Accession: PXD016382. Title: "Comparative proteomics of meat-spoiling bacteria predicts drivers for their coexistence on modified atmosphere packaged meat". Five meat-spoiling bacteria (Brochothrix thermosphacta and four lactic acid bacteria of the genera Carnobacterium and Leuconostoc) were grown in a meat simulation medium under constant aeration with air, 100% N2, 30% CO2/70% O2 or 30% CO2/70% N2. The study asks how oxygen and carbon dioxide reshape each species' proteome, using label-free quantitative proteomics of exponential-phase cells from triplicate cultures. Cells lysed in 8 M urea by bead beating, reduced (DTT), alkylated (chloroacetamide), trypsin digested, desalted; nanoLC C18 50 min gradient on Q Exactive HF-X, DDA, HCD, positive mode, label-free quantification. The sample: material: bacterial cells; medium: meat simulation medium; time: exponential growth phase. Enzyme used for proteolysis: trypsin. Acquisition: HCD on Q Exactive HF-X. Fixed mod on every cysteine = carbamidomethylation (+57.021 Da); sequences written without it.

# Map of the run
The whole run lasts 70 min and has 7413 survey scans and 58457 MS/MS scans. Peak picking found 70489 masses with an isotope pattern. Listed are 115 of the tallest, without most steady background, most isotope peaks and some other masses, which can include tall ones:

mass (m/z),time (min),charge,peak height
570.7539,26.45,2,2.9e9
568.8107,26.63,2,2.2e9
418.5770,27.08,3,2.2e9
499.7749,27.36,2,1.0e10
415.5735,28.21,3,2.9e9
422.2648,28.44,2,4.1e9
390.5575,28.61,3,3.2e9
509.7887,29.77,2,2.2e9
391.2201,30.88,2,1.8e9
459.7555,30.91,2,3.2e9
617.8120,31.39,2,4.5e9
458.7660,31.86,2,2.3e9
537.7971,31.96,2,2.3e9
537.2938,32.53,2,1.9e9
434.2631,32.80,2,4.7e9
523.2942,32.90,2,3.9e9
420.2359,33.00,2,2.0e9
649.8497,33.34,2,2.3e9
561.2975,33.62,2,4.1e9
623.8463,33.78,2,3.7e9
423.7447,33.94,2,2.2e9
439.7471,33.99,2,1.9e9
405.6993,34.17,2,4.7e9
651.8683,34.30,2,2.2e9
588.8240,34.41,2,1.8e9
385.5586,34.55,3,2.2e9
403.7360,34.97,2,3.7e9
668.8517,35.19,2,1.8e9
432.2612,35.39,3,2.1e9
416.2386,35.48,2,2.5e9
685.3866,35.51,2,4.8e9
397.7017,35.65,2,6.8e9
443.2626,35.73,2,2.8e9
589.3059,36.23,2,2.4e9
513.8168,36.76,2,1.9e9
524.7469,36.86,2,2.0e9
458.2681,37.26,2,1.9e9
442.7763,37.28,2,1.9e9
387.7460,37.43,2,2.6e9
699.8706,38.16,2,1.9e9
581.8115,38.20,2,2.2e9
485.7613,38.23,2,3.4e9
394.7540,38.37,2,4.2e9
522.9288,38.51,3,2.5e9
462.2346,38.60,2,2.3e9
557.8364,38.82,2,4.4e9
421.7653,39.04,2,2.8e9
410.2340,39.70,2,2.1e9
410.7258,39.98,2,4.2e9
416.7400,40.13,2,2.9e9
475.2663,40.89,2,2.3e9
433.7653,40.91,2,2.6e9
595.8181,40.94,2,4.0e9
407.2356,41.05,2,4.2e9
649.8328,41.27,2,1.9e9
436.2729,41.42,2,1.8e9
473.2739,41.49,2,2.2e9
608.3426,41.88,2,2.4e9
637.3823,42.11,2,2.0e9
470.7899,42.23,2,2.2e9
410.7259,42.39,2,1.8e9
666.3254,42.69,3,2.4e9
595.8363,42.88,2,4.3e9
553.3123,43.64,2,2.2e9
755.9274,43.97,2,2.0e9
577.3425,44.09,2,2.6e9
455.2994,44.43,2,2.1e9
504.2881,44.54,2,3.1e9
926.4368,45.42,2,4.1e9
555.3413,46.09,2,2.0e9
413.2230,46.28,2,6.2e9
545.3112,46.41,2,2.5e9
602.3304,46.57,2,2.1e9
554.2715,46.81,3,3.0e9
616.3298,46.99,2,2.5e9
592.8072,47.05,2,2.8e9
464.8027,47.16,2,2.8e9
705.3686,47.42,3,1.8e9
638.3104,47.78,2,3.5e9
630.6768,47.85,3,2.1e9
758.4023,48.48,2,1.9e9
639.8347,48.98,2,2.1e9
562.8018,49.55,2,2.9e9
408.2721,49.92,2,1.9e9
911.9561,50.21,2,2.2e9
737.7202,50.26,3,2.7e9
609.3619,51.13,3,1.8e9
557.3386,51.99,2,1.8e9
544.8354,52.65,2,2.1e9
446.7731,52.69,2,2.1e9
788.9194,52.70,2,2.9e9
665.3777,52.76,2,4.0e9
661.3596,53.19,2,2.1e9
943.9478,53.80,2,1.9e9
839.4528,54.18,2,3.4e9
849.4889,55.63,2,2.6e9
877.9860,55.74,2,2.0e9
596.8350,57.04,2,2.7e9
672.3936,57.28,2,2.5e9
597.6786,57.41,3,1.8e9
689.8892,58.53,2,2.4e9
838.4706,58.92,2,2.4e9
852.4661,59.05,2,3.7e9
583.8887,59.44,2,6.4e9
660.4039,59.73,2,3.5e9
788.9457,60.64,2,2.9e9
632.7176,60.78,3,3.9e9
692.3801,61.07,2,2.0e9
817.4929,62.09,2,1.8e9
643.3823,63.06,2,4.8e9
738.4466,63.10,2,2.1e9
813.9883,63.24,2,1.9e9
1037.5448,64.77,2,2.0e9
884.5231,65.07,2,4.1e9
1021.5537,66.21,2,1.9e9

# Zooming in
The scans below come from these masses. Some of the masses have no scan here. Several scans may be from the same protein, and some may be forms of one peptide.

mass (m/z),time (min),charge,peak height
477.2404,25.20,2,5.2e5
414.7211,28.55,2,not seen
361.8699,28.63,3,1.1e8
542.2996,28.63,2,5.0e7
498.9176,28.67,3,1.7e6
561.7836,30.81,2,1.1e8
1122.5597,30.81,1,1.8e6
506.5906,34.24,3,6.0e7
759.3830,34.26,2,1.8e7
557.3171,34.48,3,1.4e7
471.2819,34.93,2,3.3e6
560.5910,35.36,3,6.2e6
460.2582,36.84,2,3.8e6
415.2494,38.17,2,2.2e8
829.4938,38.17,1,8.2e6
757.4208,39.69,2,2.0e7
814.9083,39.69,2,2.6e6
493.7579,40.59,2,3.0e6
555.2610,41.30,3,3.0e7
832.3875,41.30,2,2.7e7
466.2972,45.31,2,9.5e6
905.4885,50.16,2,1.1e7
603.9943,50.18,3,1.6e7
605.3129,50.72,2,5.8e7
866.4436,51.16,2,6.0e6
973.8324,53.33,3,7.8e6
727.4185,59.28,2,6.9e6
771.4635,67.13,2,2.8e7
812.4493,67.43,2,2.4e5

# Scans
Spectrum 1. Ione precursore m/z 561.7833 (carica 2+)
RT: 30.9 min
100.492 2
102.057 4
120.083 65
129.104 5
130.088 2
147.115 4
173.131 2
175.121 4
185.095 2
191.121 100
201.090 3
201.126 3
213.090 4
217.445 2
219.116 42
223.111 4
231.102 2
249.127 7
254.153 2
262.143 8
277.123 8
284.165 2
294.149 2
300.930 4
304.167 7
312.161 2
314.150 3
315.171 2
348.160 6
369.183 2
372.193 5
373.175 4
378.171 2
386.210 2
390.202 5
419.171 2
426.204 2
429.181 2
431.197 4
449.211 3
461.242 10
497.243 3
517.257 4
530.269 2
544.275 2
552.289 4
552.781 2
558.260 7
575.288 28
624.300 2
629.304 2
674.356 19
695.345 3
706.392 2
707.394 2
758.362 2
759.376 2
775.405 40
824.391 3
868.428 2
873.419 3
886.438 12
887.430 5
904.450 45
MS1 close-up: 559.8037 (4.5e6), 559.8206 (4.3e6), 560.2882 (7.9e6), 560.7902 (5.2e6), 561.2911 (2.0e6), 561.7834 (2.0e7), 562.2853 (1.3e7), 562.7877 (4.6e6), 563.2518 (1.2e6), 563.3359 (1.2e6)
Peak labels: immonium E 102.06, immonium F 120.08, y1-18 129.10, y1-17 130.09, y1 147.12, internal TV-28 173.13, a2 191.12, internal TV 201.13, internal ET-18 213.09, b2 219.12, internal ET 231.10, internal FE-28 249.13, y2 262.14, internal FE 277.12, internal NAQ 314.15, internal TVN 315.17, b3 348.16, y3-18 372.19, y3-17 373.18, internal FET 378.17, internal TVNA 386.21, y3 390.20, internal NAQD 429.18, b4-18 431.20, b4 449.21, y4 461.24, y9-18^2 517.26, b5-18 530.27, parent-18^2 552.78, y5-17 558.26, y5 575.29, y6 674.36, y7 775.41, y8-18 886.44, y8-17 887.43, y8 904.45
Peptide matches: {"AFETVNAQDK": 0.99}
Protein: Glycosyl transferase family 1 domain-containing protein (CNY62_04685, A0A1D2LXV5)

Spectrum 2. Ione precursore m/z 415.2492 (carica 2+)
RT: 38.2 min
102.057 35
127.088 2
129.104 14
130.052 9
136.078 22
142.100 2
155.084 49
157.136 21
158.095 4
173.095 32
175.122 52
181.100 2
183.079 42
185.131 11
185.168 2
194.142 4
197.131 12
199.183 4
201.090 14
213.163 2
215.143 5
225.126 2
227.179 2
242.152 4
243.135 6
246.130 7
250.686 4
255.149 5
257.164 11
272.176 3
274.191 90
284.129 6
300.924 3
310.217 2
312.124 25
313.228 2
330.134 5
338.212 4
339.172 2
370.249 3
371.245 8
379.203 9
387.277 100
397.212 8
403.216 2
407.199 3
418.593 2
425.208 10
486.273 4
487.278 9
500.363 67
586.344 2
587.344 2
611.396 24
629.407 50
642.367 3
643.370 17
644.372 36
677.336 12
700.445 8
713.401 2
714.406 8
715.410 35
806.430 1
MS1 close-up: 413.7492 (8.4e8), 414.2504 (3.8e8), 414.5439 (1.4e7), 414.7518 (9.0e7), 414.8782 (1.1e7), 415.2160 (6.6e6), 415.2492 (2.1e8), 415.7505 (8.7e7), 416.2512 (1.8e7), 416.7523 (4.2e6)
Peak labels: a1 102.06, y1-17 158.10, a2 173.10, y1 175.12, b2-18 183.08, internal IV-28 185.17, internal LI-28 199.18, b2 201.09, internal IV 213.16, internal EL-28 215.14, internal EL-18 225.13, internal LI 227.18, internal EL 243.14, y4^2 250.69, y2-17 257.16, y2 274.19, b3-18 312.12, b3 330.13, y3-17 370.25, y3 387.28, b4-18 425.21, y4 500.36, y5-18 611.40, y5 629.41, y6 700.45
Peptide matches: {"EAELIVR": 0.99}
Protein: Septum formation initiator (CNY62_02145, A0A1D2KQ02)
Further peaks fit a co-eluting peptide: IAGVDVPR, 2+, precursor 413.75. Ions: b2 185.13, b3 242.15, y2 272.18, y3 371.25, y4 486.27, y6 642.37, y7 713.40

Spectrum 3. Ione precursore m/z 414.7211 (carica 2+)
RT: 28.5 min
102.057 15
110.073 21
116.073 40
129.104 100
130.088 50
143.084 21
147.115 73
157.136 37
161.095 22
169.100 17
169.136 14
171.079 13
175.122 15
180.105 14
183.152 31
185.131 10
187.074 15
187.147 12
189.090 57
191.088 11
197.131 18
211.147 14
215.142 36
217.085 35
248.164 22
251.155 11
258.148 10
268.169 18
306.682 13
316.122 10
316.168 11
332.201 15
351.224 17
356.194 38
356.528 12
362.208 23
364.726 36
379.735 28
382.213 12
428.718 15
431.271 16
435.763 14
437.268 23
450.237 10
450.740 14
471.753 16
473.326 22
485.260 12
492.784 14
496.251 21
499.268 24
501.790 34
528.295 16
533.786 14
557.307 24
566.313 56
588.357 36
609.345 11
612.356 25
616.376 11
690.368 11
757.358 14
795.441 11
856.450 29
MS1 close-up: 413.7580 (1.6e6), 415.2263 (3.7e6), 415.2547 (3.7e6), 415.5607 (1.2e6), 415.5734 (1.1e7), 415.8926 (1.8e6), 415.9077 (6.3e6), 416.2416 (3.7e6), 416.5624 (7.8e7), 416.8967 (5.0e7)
Peak labels: immonium E 102.06, immonium H 110.07, y1-18 129.10, y1-17 130.09, y1 147.12, a2 189.09, b2 217.09, y5^2 306.68, y3 362.21, y4 499.27, y5 612.36
Peptide matches: {"SELHTNK": 0.90}
Protein: Septum formation initiator (CNY62_02145, A0A1D2KQ02)

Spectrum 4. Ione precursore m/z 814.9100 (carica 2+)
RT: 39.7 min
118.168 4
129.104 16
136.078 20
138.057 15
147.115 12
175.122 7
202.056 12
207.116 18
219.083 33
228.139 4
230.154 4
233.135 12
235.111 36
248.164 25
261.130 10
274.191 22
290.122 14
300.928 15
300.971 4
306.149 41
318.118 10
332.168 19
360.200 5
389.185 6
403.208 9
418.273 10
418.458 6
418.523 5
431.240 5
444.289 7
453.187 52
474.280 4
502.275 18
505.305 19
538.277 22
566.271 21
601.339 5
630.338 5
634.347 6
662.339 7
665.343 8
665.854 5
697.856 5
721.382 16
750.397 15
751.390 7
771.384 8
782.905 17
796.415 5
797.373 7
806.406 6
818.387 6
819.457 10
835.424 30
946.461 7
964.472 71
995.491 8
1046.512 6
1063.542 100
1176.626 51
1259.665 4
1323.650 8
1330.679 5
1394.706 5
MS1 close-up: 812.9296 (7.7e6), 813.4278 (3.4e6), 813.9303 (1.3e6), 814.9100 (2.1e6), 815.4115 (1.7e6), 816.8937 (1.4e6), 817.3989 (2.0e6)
Peak labels: y1-18 129.10, immonium Y 136.08, y1 147.12, a2 207.12, internal AM[Oxidation] 219.08, y2-18 230.15, internal M[Oxidation]I-28 233.14, b2 235.11, y2 248.16, internal M[Oxidation]I 261.13, internal AAM[Oxidation] 290.12, b3 306.15, internal AM[Oxidation]I 332.17, internal M[Oxidation]IV 360.20, b4-64 389.19, internal AAM[Oxidation]I 403.21, y4 418.27, internal AM[Oxidation]IV 431.24, b4 453.19, b5-64 502.28, y5 505.31, a5 538.28, b5 566.27, b6-64 601.34, y12-64^2 630.34, y6 634.35, y12^2 662.34, b6 665.34, y13-64^2 665.85, y13^2 697.86, y7 721.38, parent-64^2 782.91, y8 835.42, y9-18 946.46, y9 964.47, y10-17 1046.51, y10 1063.54, y11 1176.63, y12-64 1259.67, y13 1394.71
Peptide matches: {"YAAM[Oxidation]IVENSESGITK": 0.99}
Protein: Glycosyl transferase family 1 domain-containing protein (CNY62_04685, A0A1D2LXV5)

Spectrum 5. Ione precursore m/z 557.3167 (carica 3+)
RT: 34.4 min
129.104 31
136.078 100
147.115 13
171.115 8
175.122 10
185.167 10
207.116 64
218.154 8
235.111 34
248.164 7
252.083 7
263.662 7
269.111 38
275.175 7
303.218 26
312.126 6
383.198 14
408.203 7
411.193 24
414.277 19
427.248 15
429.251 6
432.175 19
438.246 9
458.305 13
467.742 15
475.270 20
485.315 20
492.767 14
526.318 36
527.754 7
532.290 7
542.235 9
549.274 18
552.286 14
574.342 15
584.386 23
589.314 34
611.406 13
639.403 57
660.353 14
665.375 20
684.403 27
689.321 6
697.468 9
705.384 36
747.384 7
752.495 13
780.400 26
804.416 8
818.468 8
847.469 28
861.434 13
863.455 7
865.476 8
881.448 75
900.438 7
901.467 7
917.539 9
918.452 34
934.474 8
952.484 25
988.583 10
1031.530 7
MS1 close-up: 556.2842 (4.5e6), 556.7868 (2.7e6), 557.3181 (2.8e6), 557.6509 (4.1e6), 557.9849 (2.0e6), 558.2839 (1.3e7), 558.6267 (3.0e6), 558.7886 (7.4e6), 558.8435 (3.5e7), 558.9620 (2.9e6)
Peak labels: y1 175.12, b5^2 263.66, b4 427.25, b5 526.32, y5 532.29, y6 589.31, a6 611.41, b6 639.40, y7 660.35, y8 747.38, b7 752.50, y9 804.42, y10 861.43, y11-18 900.44, y11 918.45, y12 1031.53
Peptide matches: {"RGNVVIIGGGSAGTNAAR": 0.99}
Protein: Alanine dehydrogenase (ald, A0A1D2KR64)

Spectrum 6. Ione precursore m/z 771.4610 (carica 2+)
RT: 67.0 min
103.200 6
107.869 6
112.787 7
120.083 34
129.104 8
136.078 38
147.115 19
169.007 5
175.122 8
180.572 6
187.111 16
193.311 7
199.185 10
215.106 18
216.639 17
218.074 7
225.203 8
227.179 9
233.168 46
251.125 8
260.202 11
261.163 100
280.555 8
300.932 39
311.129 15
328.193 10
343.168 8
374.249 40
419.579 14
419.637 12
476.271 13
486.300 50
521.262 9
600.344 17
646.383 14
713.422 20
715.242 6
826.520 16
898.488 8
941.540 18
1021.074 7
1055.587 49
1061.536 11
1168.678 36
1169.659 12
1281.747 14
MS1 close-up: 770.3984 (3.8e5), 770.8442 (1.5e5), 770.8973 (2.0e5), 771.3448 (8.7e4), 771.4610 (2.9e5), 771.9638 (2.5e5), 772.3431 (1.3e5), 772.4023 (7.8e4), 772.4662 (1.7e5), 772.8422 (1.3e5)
Peak labels: immonium F 120.08, y1-18 129.10, y1 147.12, internal LL-28 199.19, internal LL 227.18, a2 233.17, y2 260.20, b2 261.16, internal LND 343.17, b3 374.25, y4 486.30, y5 600.34, y6 713.42, y7 826.52, y8 941.54, y9 1055.59, y10 1168.68, y11 1281.75
Peptide matches: {"LFLLNDLLNPEIK": 0.99}
Protein: Glycosyl transferase family 1 domain-containing protein (CNY62_04685, A0A1D2LXV5)

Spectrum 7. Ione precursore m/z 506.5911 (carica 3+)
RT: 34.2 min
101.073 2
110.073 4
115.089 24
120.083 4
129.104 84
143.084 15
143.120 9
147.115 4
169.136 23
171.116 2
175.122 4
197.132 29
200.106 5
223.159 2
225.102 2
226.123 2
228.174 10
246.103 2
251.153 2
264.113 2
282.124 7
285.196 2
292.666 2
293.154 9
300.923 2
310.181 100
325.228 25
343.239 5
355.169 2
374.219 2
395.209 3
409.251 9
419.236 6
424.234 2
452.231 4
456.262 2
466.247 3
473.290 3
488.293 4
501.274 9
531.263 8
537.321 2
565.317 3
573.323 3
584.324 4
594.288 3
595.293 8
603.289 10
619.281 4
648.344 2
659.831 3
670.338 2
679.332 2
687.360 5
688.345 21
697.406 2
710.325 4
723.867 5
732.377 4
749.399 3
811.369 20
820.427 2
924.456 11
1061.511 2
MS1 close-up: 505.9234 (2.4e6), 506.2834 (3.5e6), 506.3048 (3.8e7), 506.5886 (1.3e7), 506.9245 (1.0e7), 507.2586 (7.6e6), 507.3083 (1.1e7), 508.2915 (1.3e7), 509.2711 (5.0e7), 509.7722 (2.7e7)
Peak labels: immonium Q 101.07, immonium H 110.07, a2 115.09, b2 143.08, y1 175.12, b3 200.11, internal GSH-18 264.11, internal GSH 282.12, internal IGSH 395.21, y3 466.25, y8^2 531.26, y10-18^2 594.29, y4 595.29, y10^2 603.29, y11^2 659.83, y12-18^2 679.33, y12^2 688.35, y5 710.33, y13^2 723.87, y6 811.37, y7 924.46, y8 1061.51
Peptide matches: {"AAGIGSHITDEQYR": 0.99}
Protein: Alanine dehydrogenase (ald, A0A1D2KR64)
Further peaks fit a co-eluting peptide: KAQQQLATFPQEK, 3+, precursor 506.28. Ions: y1 147.12, b4 456.26, y4 501.27, b5 584.32, y5 648.34, b6 697.41, y6 749.40, y7 820.43

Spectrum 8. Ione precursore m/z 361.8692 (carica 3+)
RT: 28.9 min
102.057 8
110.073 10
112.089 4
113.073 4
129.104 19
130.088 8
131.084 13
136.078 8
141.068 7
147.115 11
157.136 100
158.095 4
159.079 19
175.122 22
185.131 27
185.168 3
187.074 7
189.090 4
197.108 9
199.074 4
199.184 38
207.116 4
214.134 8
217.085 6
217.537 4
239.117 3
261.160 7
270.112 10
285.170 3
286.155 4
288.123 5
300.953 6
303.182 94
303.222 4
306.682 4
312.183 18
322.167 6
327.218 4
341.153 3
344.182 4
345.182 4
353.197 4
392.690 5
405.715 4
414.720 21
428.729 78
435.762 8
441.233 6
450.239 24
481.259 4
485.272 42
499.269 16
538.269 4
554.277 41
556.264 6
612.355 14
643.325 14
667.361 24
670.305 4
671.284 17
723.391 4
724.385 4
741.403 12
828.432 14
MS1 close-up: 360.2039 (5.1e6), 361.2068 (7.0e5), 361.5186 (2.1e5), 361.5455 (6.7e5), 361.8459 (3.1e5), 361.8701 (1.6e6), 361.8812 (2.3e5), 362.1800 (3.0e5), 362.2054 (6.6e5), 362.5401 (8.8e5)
Compared with scan 3, the neutral mass is about 255.16 Da heavier. The peaks in common include that scan's y1, y4, y5 and y5^2.
Peak labels: immonium E 102.06, immonium H 110.07, y1-18 129.10, y1-17 130.09, y2^2 131.08, y1 147.12, a2 157.14, b2 185.13, y2 261.16, internal ASE-18 270.11, internal ASE 288.12, y5^2 306.68, y3-17 345.18, y7-18^2 405.72, y7^2 414.72, y8-18^2 441.23, y8^2 450.24, y4-18 481.26, y4 499.27, y5 612.36, y6-18 723.39, y6 741.40, y7 828.43
Peptide matches: {"ALASELHTNK": 0.99}
Protein: Septum formation initiator (CNY62_02145, A0A1D2KQ02)

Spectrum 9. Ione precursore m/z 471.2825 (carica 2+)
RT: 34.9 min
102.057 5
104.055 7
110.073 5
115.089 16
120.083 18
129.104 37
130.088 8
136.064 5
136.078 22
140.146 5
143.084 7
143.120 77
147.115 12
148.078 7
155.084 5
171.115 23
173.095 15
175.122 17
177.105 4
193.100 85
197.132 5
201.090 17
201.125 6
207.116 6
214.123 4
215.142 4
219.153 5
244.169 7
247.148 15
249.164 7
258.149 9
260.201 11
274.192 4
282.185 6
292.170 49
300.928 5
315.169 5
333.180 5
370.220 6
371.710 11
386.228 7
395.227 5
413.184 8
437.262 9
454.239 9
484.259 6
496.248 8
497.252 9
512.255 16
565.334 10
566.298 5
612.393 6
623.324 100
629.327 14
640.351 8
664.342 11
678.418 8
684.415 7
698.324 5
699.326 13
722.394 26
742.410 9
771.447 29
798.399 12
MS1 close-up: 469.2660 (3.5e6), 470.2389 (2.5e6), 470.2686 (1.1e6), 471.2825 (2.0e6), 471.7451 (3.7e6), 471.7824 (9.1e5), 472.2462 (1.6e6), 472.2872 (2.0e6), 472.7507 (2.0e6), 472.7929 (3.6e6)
Peak labels: immonium H 110.07, a2 143.12, b2 171.12, b3 258.15, y2 260.20, y7^2 386.23, y6 684.42, y7 771.45
Peptide matches: {"GLSSTHVKL": 0.90}
Protein: Cell-shape determining protein MreD (mreD, A0A1D2LTC7)

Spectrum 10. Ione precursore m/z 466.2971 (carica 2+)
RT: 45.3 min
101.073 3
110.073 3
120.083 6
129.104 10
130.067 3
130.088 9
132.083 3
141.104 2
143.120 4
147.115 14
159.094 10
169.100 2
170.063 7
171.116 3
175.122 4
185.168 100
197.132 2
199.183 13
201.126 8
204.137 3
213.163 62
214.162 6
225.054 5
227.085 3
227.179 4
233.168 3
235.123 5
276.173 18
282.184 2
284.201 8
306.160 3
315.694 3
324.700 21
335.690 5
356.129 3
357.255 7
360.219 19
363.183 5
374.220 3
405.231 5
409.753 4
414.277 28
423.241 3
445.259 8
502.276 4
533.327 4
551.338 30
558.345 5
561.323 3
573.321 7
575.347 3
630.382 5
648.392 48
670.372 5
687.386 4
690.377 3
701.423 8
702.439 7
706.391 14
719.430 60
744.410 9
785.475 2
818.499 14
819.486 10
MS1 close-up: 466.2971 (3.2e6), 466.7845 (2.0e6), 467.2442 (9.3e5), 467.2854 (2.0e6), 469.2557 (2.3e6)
Peak labels: immonium H 110.07, y1-18 129.10, y1-17 130.09, internal AP-28 141.10, internal VA-28 143.12, y1 147.12, internal AP 169.10, internal VA 171.12, a2 185.17, b2 213.16, internal PH 235.12, y5^2 276.17, b3 284.20, internal APH 306.16, y6^2 324.70, y3 357.26, y7^2 360.22, internal APHG 363.18, internal VAPH 405.23, y8^2 409.75, y4 414.28, y5 551.34, y6 648.39, y7 719.43, b8 785.48, y8 818.50
Peptide matches: {"LVAPHGPLK": 0.99}
Protein: Glycosyl transferase family 1 domain-containing protein (CNY62_04685, A0A1D2LXV5)

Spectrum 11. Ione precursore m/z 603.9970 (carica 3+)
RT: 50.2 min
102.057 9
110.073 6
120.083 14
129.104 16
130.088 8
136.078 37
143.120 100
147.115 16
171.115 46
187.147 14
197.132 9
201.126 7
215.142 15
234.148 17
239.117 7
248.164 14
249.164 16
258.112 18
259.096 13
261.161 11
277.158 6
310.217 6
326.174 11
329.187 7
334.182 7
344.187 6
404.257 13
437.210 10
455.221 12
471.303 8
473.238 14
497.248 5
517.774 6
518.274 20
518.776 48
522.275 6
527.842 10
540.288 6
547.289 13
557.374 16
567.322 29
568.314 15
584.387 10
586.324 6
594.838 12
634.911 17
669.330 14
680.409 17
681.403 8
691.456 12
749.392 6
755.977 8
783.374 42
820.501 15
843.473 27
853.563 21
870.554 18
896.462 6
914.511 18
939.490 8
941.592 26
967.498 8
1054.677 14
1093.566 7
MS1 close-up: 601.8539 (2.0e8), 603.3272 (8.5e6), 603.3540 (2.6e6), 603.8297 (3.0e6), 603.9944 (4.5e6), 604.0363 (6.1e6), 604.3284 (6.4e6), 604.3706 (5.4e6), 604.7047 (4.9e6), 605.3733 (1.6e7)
Peak labels: immonium E 102.06, immonium H 110.07, y1-18 129.10, y1-17 130.09, immonium Y 136.08, y1 147.12, y2 234.15, b2 239.12, internal IYG 334.18, y4 404.26, internal YIYG 497.25, b5-18 522.28, b5 540.29, y5 567.32, b6 669.33, y6 680.41, b7 783.37, y7 843.47, b8 896.46, y8 914.51, b9 967.50
Peptide matches: {"HTISTENLAYIYGISK": 0.90}
Protein: Glycosyl transferase family 1 domain-containing protein (CNY62_04685, A0A1D2LXV5)
Further peaks fit a co-eluting peptide: AVEELTLIAGQKPVITK, 3+, precursor 604.04. Ions: b2 171.12, y2 248.16, y5 557.37, y8 870.55, y9 941.59, y10 1054.68

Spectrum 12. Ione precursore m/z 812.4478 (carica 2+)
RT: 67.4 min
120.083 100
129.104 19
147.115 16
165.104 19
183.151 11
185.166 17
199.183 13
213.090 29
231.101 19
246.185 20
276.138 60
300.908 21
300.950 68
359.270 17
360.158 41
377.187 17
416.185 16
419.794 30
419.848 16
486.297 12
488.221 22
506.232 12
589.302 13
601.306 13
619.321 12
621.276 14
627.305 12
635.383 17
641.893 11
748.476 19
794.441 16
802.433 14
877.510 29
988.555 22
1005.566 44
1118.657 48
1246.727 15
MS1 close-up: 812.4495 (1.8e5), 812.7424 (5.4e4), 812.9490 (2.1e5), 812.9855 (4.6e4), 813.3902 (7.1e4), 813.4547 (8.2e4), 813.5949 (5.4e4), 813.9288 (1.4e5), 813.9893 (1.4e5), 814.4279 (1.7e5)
Peak labels: immonium F 120.08, y1-18 129.10, y1 147.12, b2-18 213.09, b2 231.10, y2 246.19, internal FQ 276.14, y3 359.27, b3-18 360.16, internal TFQ 377.19, b4-18 488.22, b4 506.23, b5-18 601.31, b5 619.32, y5 635.38, y6 748.48, y7 877.51, y8-17 988.56, y8 1005.57, y9 1118.66, y10 1246.73
Peptide matches: {"ETFQLQELFEIVK": 0.99}
Protein: histidine kinase (CNY62_09995, A0A291KHN0)

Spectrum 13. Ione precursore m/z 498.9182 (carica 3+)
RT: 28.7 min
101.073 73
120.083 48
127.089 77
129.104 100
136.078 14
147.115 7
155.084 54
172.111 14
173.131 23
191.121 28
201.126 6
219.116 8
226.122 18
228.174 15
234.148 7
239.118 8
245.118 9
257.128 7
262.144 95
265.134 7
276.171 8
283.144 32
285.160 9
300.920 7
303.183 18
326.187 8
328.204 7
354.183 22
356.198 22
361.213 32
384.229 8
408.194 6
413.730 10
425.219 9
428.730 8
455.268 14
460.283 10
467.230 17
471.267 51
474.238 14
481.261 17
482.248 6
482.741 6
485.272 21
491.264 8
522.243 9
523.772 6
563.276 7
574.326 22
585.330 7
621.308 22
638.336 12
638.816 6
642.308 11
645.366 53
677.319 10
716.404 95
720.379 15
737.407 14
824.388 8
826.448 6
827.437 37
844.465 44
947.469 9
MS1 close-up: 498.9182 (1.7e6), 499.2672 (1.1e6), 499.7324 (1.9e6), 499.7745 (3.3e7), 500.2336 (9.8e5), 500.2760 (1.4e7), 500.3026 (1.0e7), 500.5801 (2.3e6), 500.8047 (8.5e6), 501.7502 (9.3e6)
Peak labels: -
Peptide matches: unidentified

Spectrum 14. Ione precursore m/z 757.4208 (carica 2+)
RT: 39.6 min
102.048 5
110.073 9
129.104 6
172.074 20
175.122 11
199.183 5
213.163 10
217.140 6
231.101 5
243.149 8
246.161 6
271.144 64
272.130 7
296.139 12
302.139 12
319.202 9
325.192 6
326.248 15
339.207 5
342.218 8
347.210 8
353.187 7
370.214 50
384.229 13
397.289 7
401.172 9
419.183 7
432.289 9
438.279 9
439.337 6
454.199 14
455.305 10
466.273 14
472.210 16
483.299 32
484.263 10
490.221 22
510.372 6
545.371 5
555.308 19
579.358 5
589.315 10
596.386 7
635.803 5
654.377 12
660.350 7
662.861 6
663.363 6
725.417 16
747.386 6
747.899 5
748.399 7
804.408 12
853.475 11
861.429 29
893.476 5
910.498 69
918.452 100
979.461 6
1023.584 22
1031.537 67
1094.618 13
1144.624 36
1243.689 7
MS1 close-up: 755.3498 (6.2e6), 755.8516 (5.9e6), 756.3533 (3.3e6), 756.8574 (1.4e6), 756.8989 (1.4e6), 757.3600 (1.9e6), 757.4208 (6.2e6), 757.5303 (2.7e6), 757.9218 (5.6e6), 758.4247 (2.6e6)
Compared with scan 5, this peptide measures about 156.10 Da lighter. The peaks in common include scan 5's y1, y6, y7, y8, y9, y10, y11 and y12. Moved by the same mass: that scan's b4 to 271.14 (b3 here), b5 to 370.21 (b4 here), b6 to 483.30 (b5 here), b7 to 596.39 (b6 here).
Peak labels: b2 172.07, y1 175.12, internal VI 213.16, a3 243.15, y2 246.16, b3 271.14, internal VII 326.25, a4 342.22, b4-17 353.19, b4 370.21, a5 455.31, b5-17 466.27, b5 483.30, b6-17 579.36, y6 589.32, b6 596.39, y7 660.35, y8 747.39, y9 804.41, y10 861.43, y11 918.45, y12 1031.54, y13 1144.62, y14 1243.69
Peptide matches: {"GNVVIIGGGSAGTNAAR": 0.98}
Protein: Alanine dehydrogenase (ald, A0A1D2KR64)

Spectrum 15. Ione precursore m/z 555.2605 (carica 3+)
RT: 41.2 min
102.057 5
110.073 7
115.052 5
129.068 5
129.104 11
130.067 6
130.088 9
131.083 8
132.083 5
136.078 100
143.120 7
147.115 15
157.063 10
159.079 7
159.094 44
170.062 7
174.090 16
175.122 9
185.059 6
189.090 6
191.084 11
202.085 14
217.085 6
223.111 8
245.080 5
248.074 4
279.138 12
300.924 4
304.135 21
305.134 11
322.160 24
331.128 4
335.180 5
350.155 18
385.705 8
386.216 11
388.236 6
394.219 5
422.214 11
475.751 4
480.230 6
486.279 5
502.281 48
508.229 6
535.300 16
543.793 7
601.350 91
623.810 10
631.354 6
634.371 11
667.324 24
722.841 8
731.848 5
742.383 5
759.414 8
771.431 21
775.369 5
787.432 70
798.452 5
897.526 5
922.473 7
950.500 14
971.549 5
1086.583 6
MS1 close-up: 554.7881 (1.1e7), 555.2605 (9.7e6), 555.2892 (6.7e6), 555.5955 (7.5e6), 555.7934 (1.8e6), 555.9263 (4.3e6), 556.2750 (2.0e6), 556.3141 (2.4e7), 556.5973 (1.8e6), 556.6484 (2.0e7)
Peak labels: immonium E 102.06, immonium H 110.07, y1-18 129.10, y1-17 130.09, y1 147.12, a2 174.09, b2-17 185.06, b2 202.09, b3 331.13, y3 335.18, y7^2 386.22, y4 422.21, y9^2 486.28, y5 535.30, y10^2 543.79, y11^2 623.81, y6 634.37, y12^2 667.32, y13-18^2 722.84, y13^2 731.85, y7 771.43, y14^2 775.37, y9 971.55, y10 1086.58
Peptide matches: {"NSESCDSIHVLSGMK": 0.99}
Protein: Glycosyl transferase family 1 domain-containing protein (CNY62_04685, A0A1D2LXV5)

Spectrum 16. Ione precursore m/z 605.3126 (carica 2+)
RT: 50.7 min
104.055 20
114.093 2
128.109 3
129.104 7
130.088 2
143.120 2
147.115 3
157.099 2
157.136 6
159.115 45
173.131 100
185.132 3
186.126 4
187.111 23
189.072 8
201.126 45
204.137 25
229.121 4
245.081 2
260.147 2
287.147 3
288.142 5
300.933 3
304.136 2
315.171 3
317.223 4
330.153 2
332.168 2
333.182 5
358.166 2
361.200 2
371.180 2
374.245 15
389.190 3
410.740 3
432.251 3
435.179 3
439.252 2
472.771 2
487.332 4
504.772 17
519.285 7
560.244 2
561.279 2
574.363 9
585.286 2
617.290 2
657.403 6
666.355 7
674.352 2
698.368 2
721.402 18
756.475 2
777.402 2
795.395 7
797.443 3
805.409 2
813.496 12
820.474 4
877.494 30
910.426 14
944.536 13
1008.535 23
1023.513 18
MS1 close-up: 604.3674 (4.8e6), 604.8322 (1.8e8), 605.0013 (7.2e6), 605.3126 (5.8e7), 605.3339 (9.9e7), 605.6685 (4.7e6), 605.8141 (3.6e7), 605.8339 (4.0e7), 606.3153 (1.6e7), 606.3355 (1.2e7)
Peak labels: y1-18 129.10, y1-17 130.09, y1 147.12, a2 159.12, y2-18 186.13, b2 187.11, y2 204.14, y5^2 260.15, y3-18 315.17, y3 333.18, internal LDE 358.17, y4 432.25, y5 519.29, y6 666.36, y7 795.40, y8 910.43, y9 1023.51
Peptide matches: {"SVLDEFSVEGK": 0.99}
Protein: Glycosyl transferase family 1 domain-containing protein (CNY62_04685, A0A1D2LXV5)
Further peaks fit a co-eluting peptide: SIMGVM[Oxidation]SLGIGK, 2+, precursor 604.83. Ions: b2 201.13, y3 317.22, b3 332.17, y4 374.25, b4 389.19, y5 487.33, y6 574.36, y7 721.40, y8 820.47, y9 877.49, y10 1008.54

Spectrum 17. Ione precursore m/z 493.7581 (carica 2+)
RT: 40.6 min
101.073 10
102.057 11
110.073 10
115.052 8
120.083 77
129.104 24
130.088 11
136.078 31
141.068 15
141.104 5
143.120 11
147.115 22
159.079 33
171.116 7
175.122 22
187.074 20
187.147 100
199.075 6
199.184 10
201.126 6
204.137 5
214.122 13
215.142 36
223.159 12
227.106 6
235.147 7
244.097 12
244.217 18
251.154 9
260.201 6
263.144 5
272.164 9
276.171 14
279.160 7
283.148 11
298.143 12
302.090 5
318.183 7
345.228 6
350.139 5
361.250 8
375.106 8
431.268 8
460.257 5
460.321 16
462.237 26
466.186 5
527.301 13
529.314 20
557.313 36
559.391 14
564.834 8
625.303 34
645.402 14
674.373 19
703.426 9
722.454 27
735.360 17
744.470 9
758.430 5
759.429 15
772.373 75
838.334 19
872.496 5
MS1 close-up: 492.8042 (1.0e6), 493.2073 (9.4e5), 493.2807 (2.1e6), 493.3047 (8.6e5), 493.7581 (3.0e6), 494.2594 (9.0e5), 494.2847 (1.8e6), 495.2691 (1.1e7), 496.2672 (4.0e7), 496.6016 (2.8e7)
Peak labels: immonium E 102.06, immonium F 120.08, immonium Y 136.08, y1 175.12, a2 187.15, b2 215.14, y2 276.17, internal YGE 350.14, y4 462.24, y5 625.30, y6 772.37
Peptide matches: {"TLFYGETR": 0.99}
Protein: Cell-shape determining protein MreD (mreD, A0A1D2LTC7)
Further peaks fit a co-eluting peptide: GGEVTLLGNK, 2+, precursor 494.28. Ions: b2 115.05, y1 147.12, b3 244.10, y3 318.18, y4 431.27, y6 645.40, y7 744.47

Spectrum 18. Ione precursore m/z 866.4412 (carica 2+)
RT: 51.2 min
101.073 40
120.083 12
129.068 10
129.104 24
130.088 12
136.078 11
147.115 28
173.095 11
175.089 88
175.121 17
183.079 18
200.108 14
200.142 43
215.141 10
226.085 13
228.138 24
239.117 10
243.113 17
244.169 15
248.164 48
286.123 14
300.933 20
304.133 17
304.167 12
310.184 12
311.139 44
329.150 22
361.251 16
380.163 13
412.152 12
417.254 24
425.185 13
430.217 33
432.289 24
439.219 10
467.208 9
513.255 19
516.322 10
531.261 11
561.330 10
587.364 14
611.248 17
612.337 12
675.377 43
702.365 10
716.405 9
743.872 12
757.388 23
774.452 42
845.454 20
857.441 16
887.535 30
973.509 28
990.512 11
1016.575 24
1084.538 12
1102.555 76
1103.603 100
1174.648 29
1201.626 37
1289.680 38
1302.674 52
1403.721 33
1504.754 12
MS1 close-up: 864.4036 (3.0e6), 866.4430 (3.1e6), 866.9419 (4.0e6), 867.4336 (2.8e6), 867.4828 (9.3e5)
Peak labels: immonium Q 101.07, y1-18 129.10, y1-17 130.09, y1 147.12, a2 173.10, b2-18 183.08, y2 248.16, b3-18 311.14, b3 329.15, y3 361.25, b4-18 425.19, y4 432.29, y5 561.33, b6-18 611.25, y6 675.38, y13^2 702.37, y14-18^2 757.39, y7 774.45, y8 887.54, y9 1016.58, y10 1103.60, y11 1174.65, y12 1289.68, y13 1403.72
Peptide matches: {"EAQNN[Deamidated]ASEIVNEALTK": 0.99}
Protein: Septum formation initiator (CNY62_02145, A0A1D2KQ02)

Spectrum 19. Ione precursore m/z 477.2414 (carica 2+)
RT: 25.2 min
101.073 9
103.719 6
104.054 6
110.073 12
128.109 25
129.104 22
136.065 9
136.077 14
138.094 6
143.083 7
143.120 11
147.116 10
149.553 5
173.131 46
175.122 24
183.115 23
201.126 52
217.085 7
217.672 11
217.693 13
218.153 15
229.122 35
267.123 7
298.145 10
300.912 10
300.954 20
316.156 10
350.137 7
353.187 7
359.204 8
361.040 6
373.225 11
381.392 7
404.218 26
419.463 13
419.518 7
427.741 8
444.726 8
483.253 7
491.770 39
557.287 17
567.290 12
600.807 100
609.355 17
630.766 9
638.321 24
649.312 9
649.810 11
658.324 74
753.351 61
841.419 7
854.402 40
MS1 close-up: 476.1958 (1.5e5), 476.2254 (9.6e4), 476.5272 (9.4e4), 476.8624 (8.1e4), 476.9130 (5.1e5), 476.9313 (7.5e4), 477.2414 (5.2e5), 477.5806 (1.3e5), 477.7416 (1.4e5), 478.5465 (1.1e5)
Peak labels: y1-18 129.10, immonium Y 136.08, y1 147.12, a2 173.13, b2-18 183.12, b2 201.13, y2 218.15, b3-18 298.15, b3 316.16, y4 404.22, y5 567.29, y6 638.32, y7 753.35, y8 854.40
Peptide matches: {"VTDAYGEAK": 0.99}
Protein: Septum formation initiator (CNY62_02145, A0A1D2KQ02)

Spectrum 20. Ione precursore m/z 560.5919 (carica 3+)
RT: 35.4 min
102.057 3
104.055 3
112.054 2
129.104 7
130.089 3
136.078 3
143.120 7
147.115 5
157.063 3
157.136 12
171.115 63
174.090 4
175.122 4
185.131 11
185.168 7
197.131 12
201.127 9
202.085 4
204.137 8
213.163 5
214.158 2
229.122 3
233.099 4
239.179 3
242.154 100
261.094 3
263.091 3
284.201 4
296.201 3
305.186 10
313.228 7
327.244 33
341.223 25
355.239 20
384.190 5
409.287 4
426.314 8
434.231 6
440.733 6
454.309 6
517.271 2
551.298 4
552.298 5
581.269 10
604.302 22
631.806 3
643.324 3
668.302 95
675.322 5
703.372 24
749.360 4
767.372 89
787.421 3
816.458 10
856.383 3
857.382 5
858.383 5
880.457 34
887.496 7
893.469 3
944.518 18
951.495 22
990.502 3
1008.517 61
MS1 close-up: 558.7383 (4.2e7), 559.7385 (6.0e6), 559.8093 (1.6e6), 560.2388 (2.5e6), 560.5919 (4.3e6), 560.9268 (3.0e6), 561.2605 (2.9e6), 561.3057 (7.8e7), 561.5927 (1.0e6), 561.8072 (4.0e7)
Compared with scan 15, the neutral mass is about 15.99 Da heavier. The peaks in common include that scan's b2 and y1. Moved by the same mass, divided by the ion's charge: scan 15's y5 to 551.30, y7 to 787.42, y11^2 to 631.81, y12^2 to 675.32.
Peak labels: immonium E 102.06, immonium M 104.06, y1-18 129.10, y1-17 130.09, y1 147.12, a2 174.09, b2 202.09, y5 551.30, y11^2 631.81, y12-64^2 643.32, y12^2 675.32, y7 787.42
Peptide matches: {"NSESCDSIHVLSGM[Oxidation]K": 0.90}
Protein: Glycosyl transferase family 1 domain-containing protein (CNY62_04685, A0A1D2LXV5)
Further peaks fit a co-eluting peptide: IGALVSM[Oxidation]ETGK, 2+, precursor 561.30. Ions: b2 171.12, y2 204.14, b3 242.15, y3 305.19, b4 355.24, y4 434.23, b5 454.31, y5 581.27, y6 668.30, y7 767.37, y8 880.46, y9 951.50, y10 1008.52

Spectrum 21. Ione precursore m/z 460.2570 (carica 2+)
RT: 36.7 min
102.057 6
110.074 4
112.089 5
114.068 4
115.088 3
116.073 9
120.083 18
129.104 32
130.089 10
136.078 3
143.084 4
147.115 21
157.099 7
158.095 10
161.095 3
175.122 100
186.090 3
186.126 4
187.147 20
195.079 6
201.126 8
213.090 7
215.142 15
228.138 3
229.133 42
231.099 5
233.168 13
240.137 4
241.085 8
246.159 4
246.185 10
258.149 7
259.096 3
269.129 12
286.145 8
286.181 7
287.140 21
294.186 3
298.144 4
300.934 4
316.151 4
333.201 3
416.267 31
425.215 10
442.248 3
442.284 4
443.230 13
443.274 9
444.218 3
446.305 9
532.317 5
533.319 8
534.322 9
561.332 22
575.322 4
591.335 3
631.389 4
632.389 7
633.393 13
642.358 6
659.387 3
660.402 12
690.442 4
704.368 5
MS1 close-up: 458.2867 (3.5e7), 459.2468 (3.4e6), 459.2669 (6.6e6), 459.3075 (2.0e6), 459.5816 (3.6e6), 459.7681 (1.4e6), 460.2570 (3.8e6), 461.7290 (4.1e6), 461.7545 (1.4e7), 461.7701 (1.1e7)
Peak labels: -
Peptide matches: unassigned

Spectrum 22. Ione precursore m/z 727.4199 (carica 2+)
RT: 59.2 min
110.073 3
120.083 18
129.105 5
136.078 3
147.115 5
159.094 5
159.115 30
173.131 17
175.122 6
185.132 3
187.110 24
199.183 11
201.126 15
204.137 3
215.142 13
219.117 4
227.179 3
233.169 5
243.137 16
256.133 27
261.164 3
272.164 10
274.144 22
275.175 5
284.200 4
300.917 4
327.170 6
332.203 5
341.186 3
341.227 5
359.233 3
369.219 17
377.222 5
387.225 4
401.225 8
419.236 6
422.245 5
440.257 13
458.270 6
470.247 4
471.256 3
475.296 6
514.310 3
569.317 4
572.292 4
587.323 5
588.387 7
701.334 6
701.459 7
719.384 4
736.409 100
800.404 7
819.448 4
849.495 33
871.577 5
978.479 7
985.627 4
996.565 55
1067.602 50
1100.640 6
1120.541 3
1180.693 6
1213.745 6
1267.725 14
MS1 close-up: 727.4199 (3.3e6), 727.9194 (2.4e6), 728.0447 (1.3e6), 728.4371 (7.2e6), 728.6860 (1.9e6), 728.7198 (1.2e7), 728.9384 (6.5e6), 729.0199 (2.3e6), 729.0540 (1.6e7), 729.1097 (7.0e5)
Peak labels: immonium F 120.08, immonium Y 136.08, a2 159.12, internal SI-28 173.13, y1 175.12, internal IA 185.13, b2 187.11, internal SI 201.13, internal AF 219.12, internal FL-28 233.17, b3-18 256.13, internal FL 261.16, internal SIA 272.16, b3 274.14, internal IAF 332.20, a4 359.23, b4-18 369.22, y3 377.22, b4 387.23, internal SIAF 419.24, b5-18 440.26, b5 458.27, b6-18 587.32, y6-17 719.38, y6 736.41, y7 849.50, y8 996.57, y9 1067.60, y10 1180.69, y11 1267.73
Peptide matches: {"SVSIAFLPYVTTR": 0.99}
Protein: Cell-shape determining protein MreD (mreD, A0A1D2LTC7)

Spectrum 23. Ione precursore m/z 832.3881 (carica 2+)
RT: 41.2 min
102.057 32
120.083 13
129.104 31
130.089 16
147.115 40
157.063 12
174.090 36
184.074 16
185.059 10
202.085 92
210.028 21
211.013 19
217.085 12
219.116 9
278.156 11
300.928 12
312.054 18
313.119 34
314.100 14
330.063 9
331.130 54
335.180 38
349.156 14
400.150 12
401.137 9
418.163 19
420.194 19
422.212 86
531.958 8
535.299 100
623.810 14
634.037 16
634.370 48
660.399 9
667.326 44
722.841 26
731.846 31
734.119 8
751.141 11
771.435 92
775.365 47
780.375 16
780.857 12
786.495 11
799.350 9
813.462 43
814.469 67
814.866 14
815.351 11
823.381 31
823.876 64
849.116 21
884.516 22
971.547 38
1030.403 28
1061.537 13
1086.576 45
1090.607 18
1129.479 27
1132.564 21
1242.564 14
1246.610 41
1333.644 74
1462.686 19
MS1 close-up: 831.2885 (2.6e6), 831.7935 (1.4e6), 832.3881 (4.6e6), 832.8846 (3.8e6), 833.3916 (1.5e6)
The same neutral mass as scan 15, in a different charge state and at about the same time. Recurring here: scan 15's y6, y7, y9, y10, y11^2, y12^2, y13^2 and y14^2.
Peak labels: immonium E 102.06, y1-18 129.10, y1-17 130.09, y1 147.12, a2 174.09, b2-18 184.07, b2-17 185.06, b2 202.09, internal SE 217.09, y2 278.16, b3-18 313.12, b3-17 314.10, b3 331.13, y3 335.18, b4-18 400.15, b4-17 401.14, b4 418.16, y4 422.21, y5 535.30, y11^2 623.81, y6 634.37, y12^2 667.33, y13-18^2 722.84, y13^2 731.85, y7 771.44, y14^2 775.37, parent-18^2 823.38, parent-17^2 823.88, y8 884.52, y9 971.55, b9 1030.40, y10 1086.58, b10 1129.48, b11 1242.56, y11 1246.61, y12 1333.64, y13 1462.69
Peptide matches: {"NSESCDSIHVLSGMK": 0.99}
Protein: Glycosyl transferase family 1 domain-containing protein (CNY62_04685, A0A1D2LXV5)

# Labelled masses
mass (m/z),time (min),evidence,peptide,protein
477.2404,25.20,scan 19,VTDAYGEAK,Septum formation initiator (A0A1D2KQ02)
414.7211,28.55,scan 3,SELHTNK,Septum formation initiator (A0A1D2KQ02)
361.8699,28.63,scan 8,ALASELHTNK,Septum formation initiator (A0A1D2KQ02)
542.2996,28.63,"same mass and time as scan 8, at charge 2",ALASELHTNK,Septum formation initiator (A0A1D2KQ02)
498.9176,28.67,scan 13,unknown,-
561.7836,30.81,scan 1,AFETVNAQDK,Glycosyl transferase family 1 domain-containing protein (A0A1D2LXV5)
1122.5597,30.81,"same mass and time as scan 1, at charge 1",AFETVNAQDK,Glycosyl transferase family 1 domain-containing protein (A0A1D2LXV5)
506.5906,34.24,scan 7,AAGIGSHITDEQYR,ald
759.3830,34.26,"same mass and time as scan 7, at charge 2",AAGIGSHITDEQYR,ald
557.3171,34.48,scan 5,RGNVVIIGGGSAGTNAAR,ald
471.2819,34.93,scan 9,GLSSTHVKL,mreD
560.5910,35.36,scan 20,NSESCDSIHVLSGM[Oxidation]K,Glycosyl transferase family 1 domain-containing protein (A0A1D2LXV5)
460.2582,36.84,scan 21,unknown,-
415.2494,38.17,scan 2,EAELIVR,Septum formation initiator (A0A1D2KQ02)
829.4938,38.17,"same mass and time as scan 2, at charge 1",EAELIVR,Septum formation initiator (A0A1D2KQ02)
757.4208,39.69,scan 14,GNVVIIGGGSAGTNAAR,ald
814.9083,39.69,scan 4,YAAM[Oxidation]IVENSESGITK,Glycosyl transferase family 1 domain-containing protein (A0A1D2LXV5)
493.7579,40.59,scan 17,TLFYGETR,mreD
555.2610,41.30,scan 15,NSESCDSIHVLSGMK,Glycosyl transferase family 1 domain-containing protein (A0A1D2LXV5)
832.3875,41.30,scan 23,NSESCDSIHVLSGMK,Glycosyl transferase family 1 domain-containing protein (A0A1D2LXV5)
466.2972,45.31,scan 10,LVAPHGPLK,Glycosyl transferase family 1 domain-containing protein (A0A1D2LXV5)
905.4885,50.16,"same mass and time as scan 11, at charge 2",HTISTENLAYIYGISK,Glycosyl transferase family 1 domain-containing protein (A0A1D2LXV5)
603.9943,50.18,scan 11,HTISTENLAYIYGISK,Glycosyl transferase family 1 domain-containing protein (A0A1D2LXV5)
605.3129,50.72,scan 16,SVLDEFSVEGK,Glycosyl transferase family 1 domain-containing protein (A0A1D2LXV5)
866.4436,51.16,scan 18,EAQNN[Deamidated]ASEIVNEALTK,Septum formation initiator (A0A1D2KQ02)
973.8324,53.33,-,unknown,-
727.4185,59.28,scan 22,SVSIAFLPYVTTR,mreD
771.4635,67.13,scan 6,LFLLNDLLNPEIK,Glycosyl transferase family 1 domain-containing protein (A0A1D2LXV5)
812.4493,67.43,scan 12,ETFQLQELFEIVK,histidine kinase (A0A291KHN0)

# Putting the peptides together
- Scans 1, 4, 6, 10, 11, 15, 16, 20 and 23: 7 peptides of Glycosyl transferase family 1 domain-containing protein (CNY62_04685, A0A1D2LXV5). These scans cover residues 693-721, 741-750, 756-764, 773-787 and 832-857 of its 891 residues.
- Scans 2, 3, 8, 18 and 19: 5 peptides of Septum formation initiator (CNY62_02145, A0A1D2KQ02). These scans cover residues 45-54, 88-110 and 162-170 of its 200 residues.
- Scans 5, 7 and 14: 3 peptides of Alanine dehydrogenase (ald, A0A1D2KR64). These scans cover residues 38-51 and 167-184 of its 371 residues.
- Scans 9, 17 and 22: 3 peptides of Cell-shape determining protein MreD (mreD, A0A1D2LTC7). These scans cover residues 31-38, 131-143 and 175-183 of its 183 residues.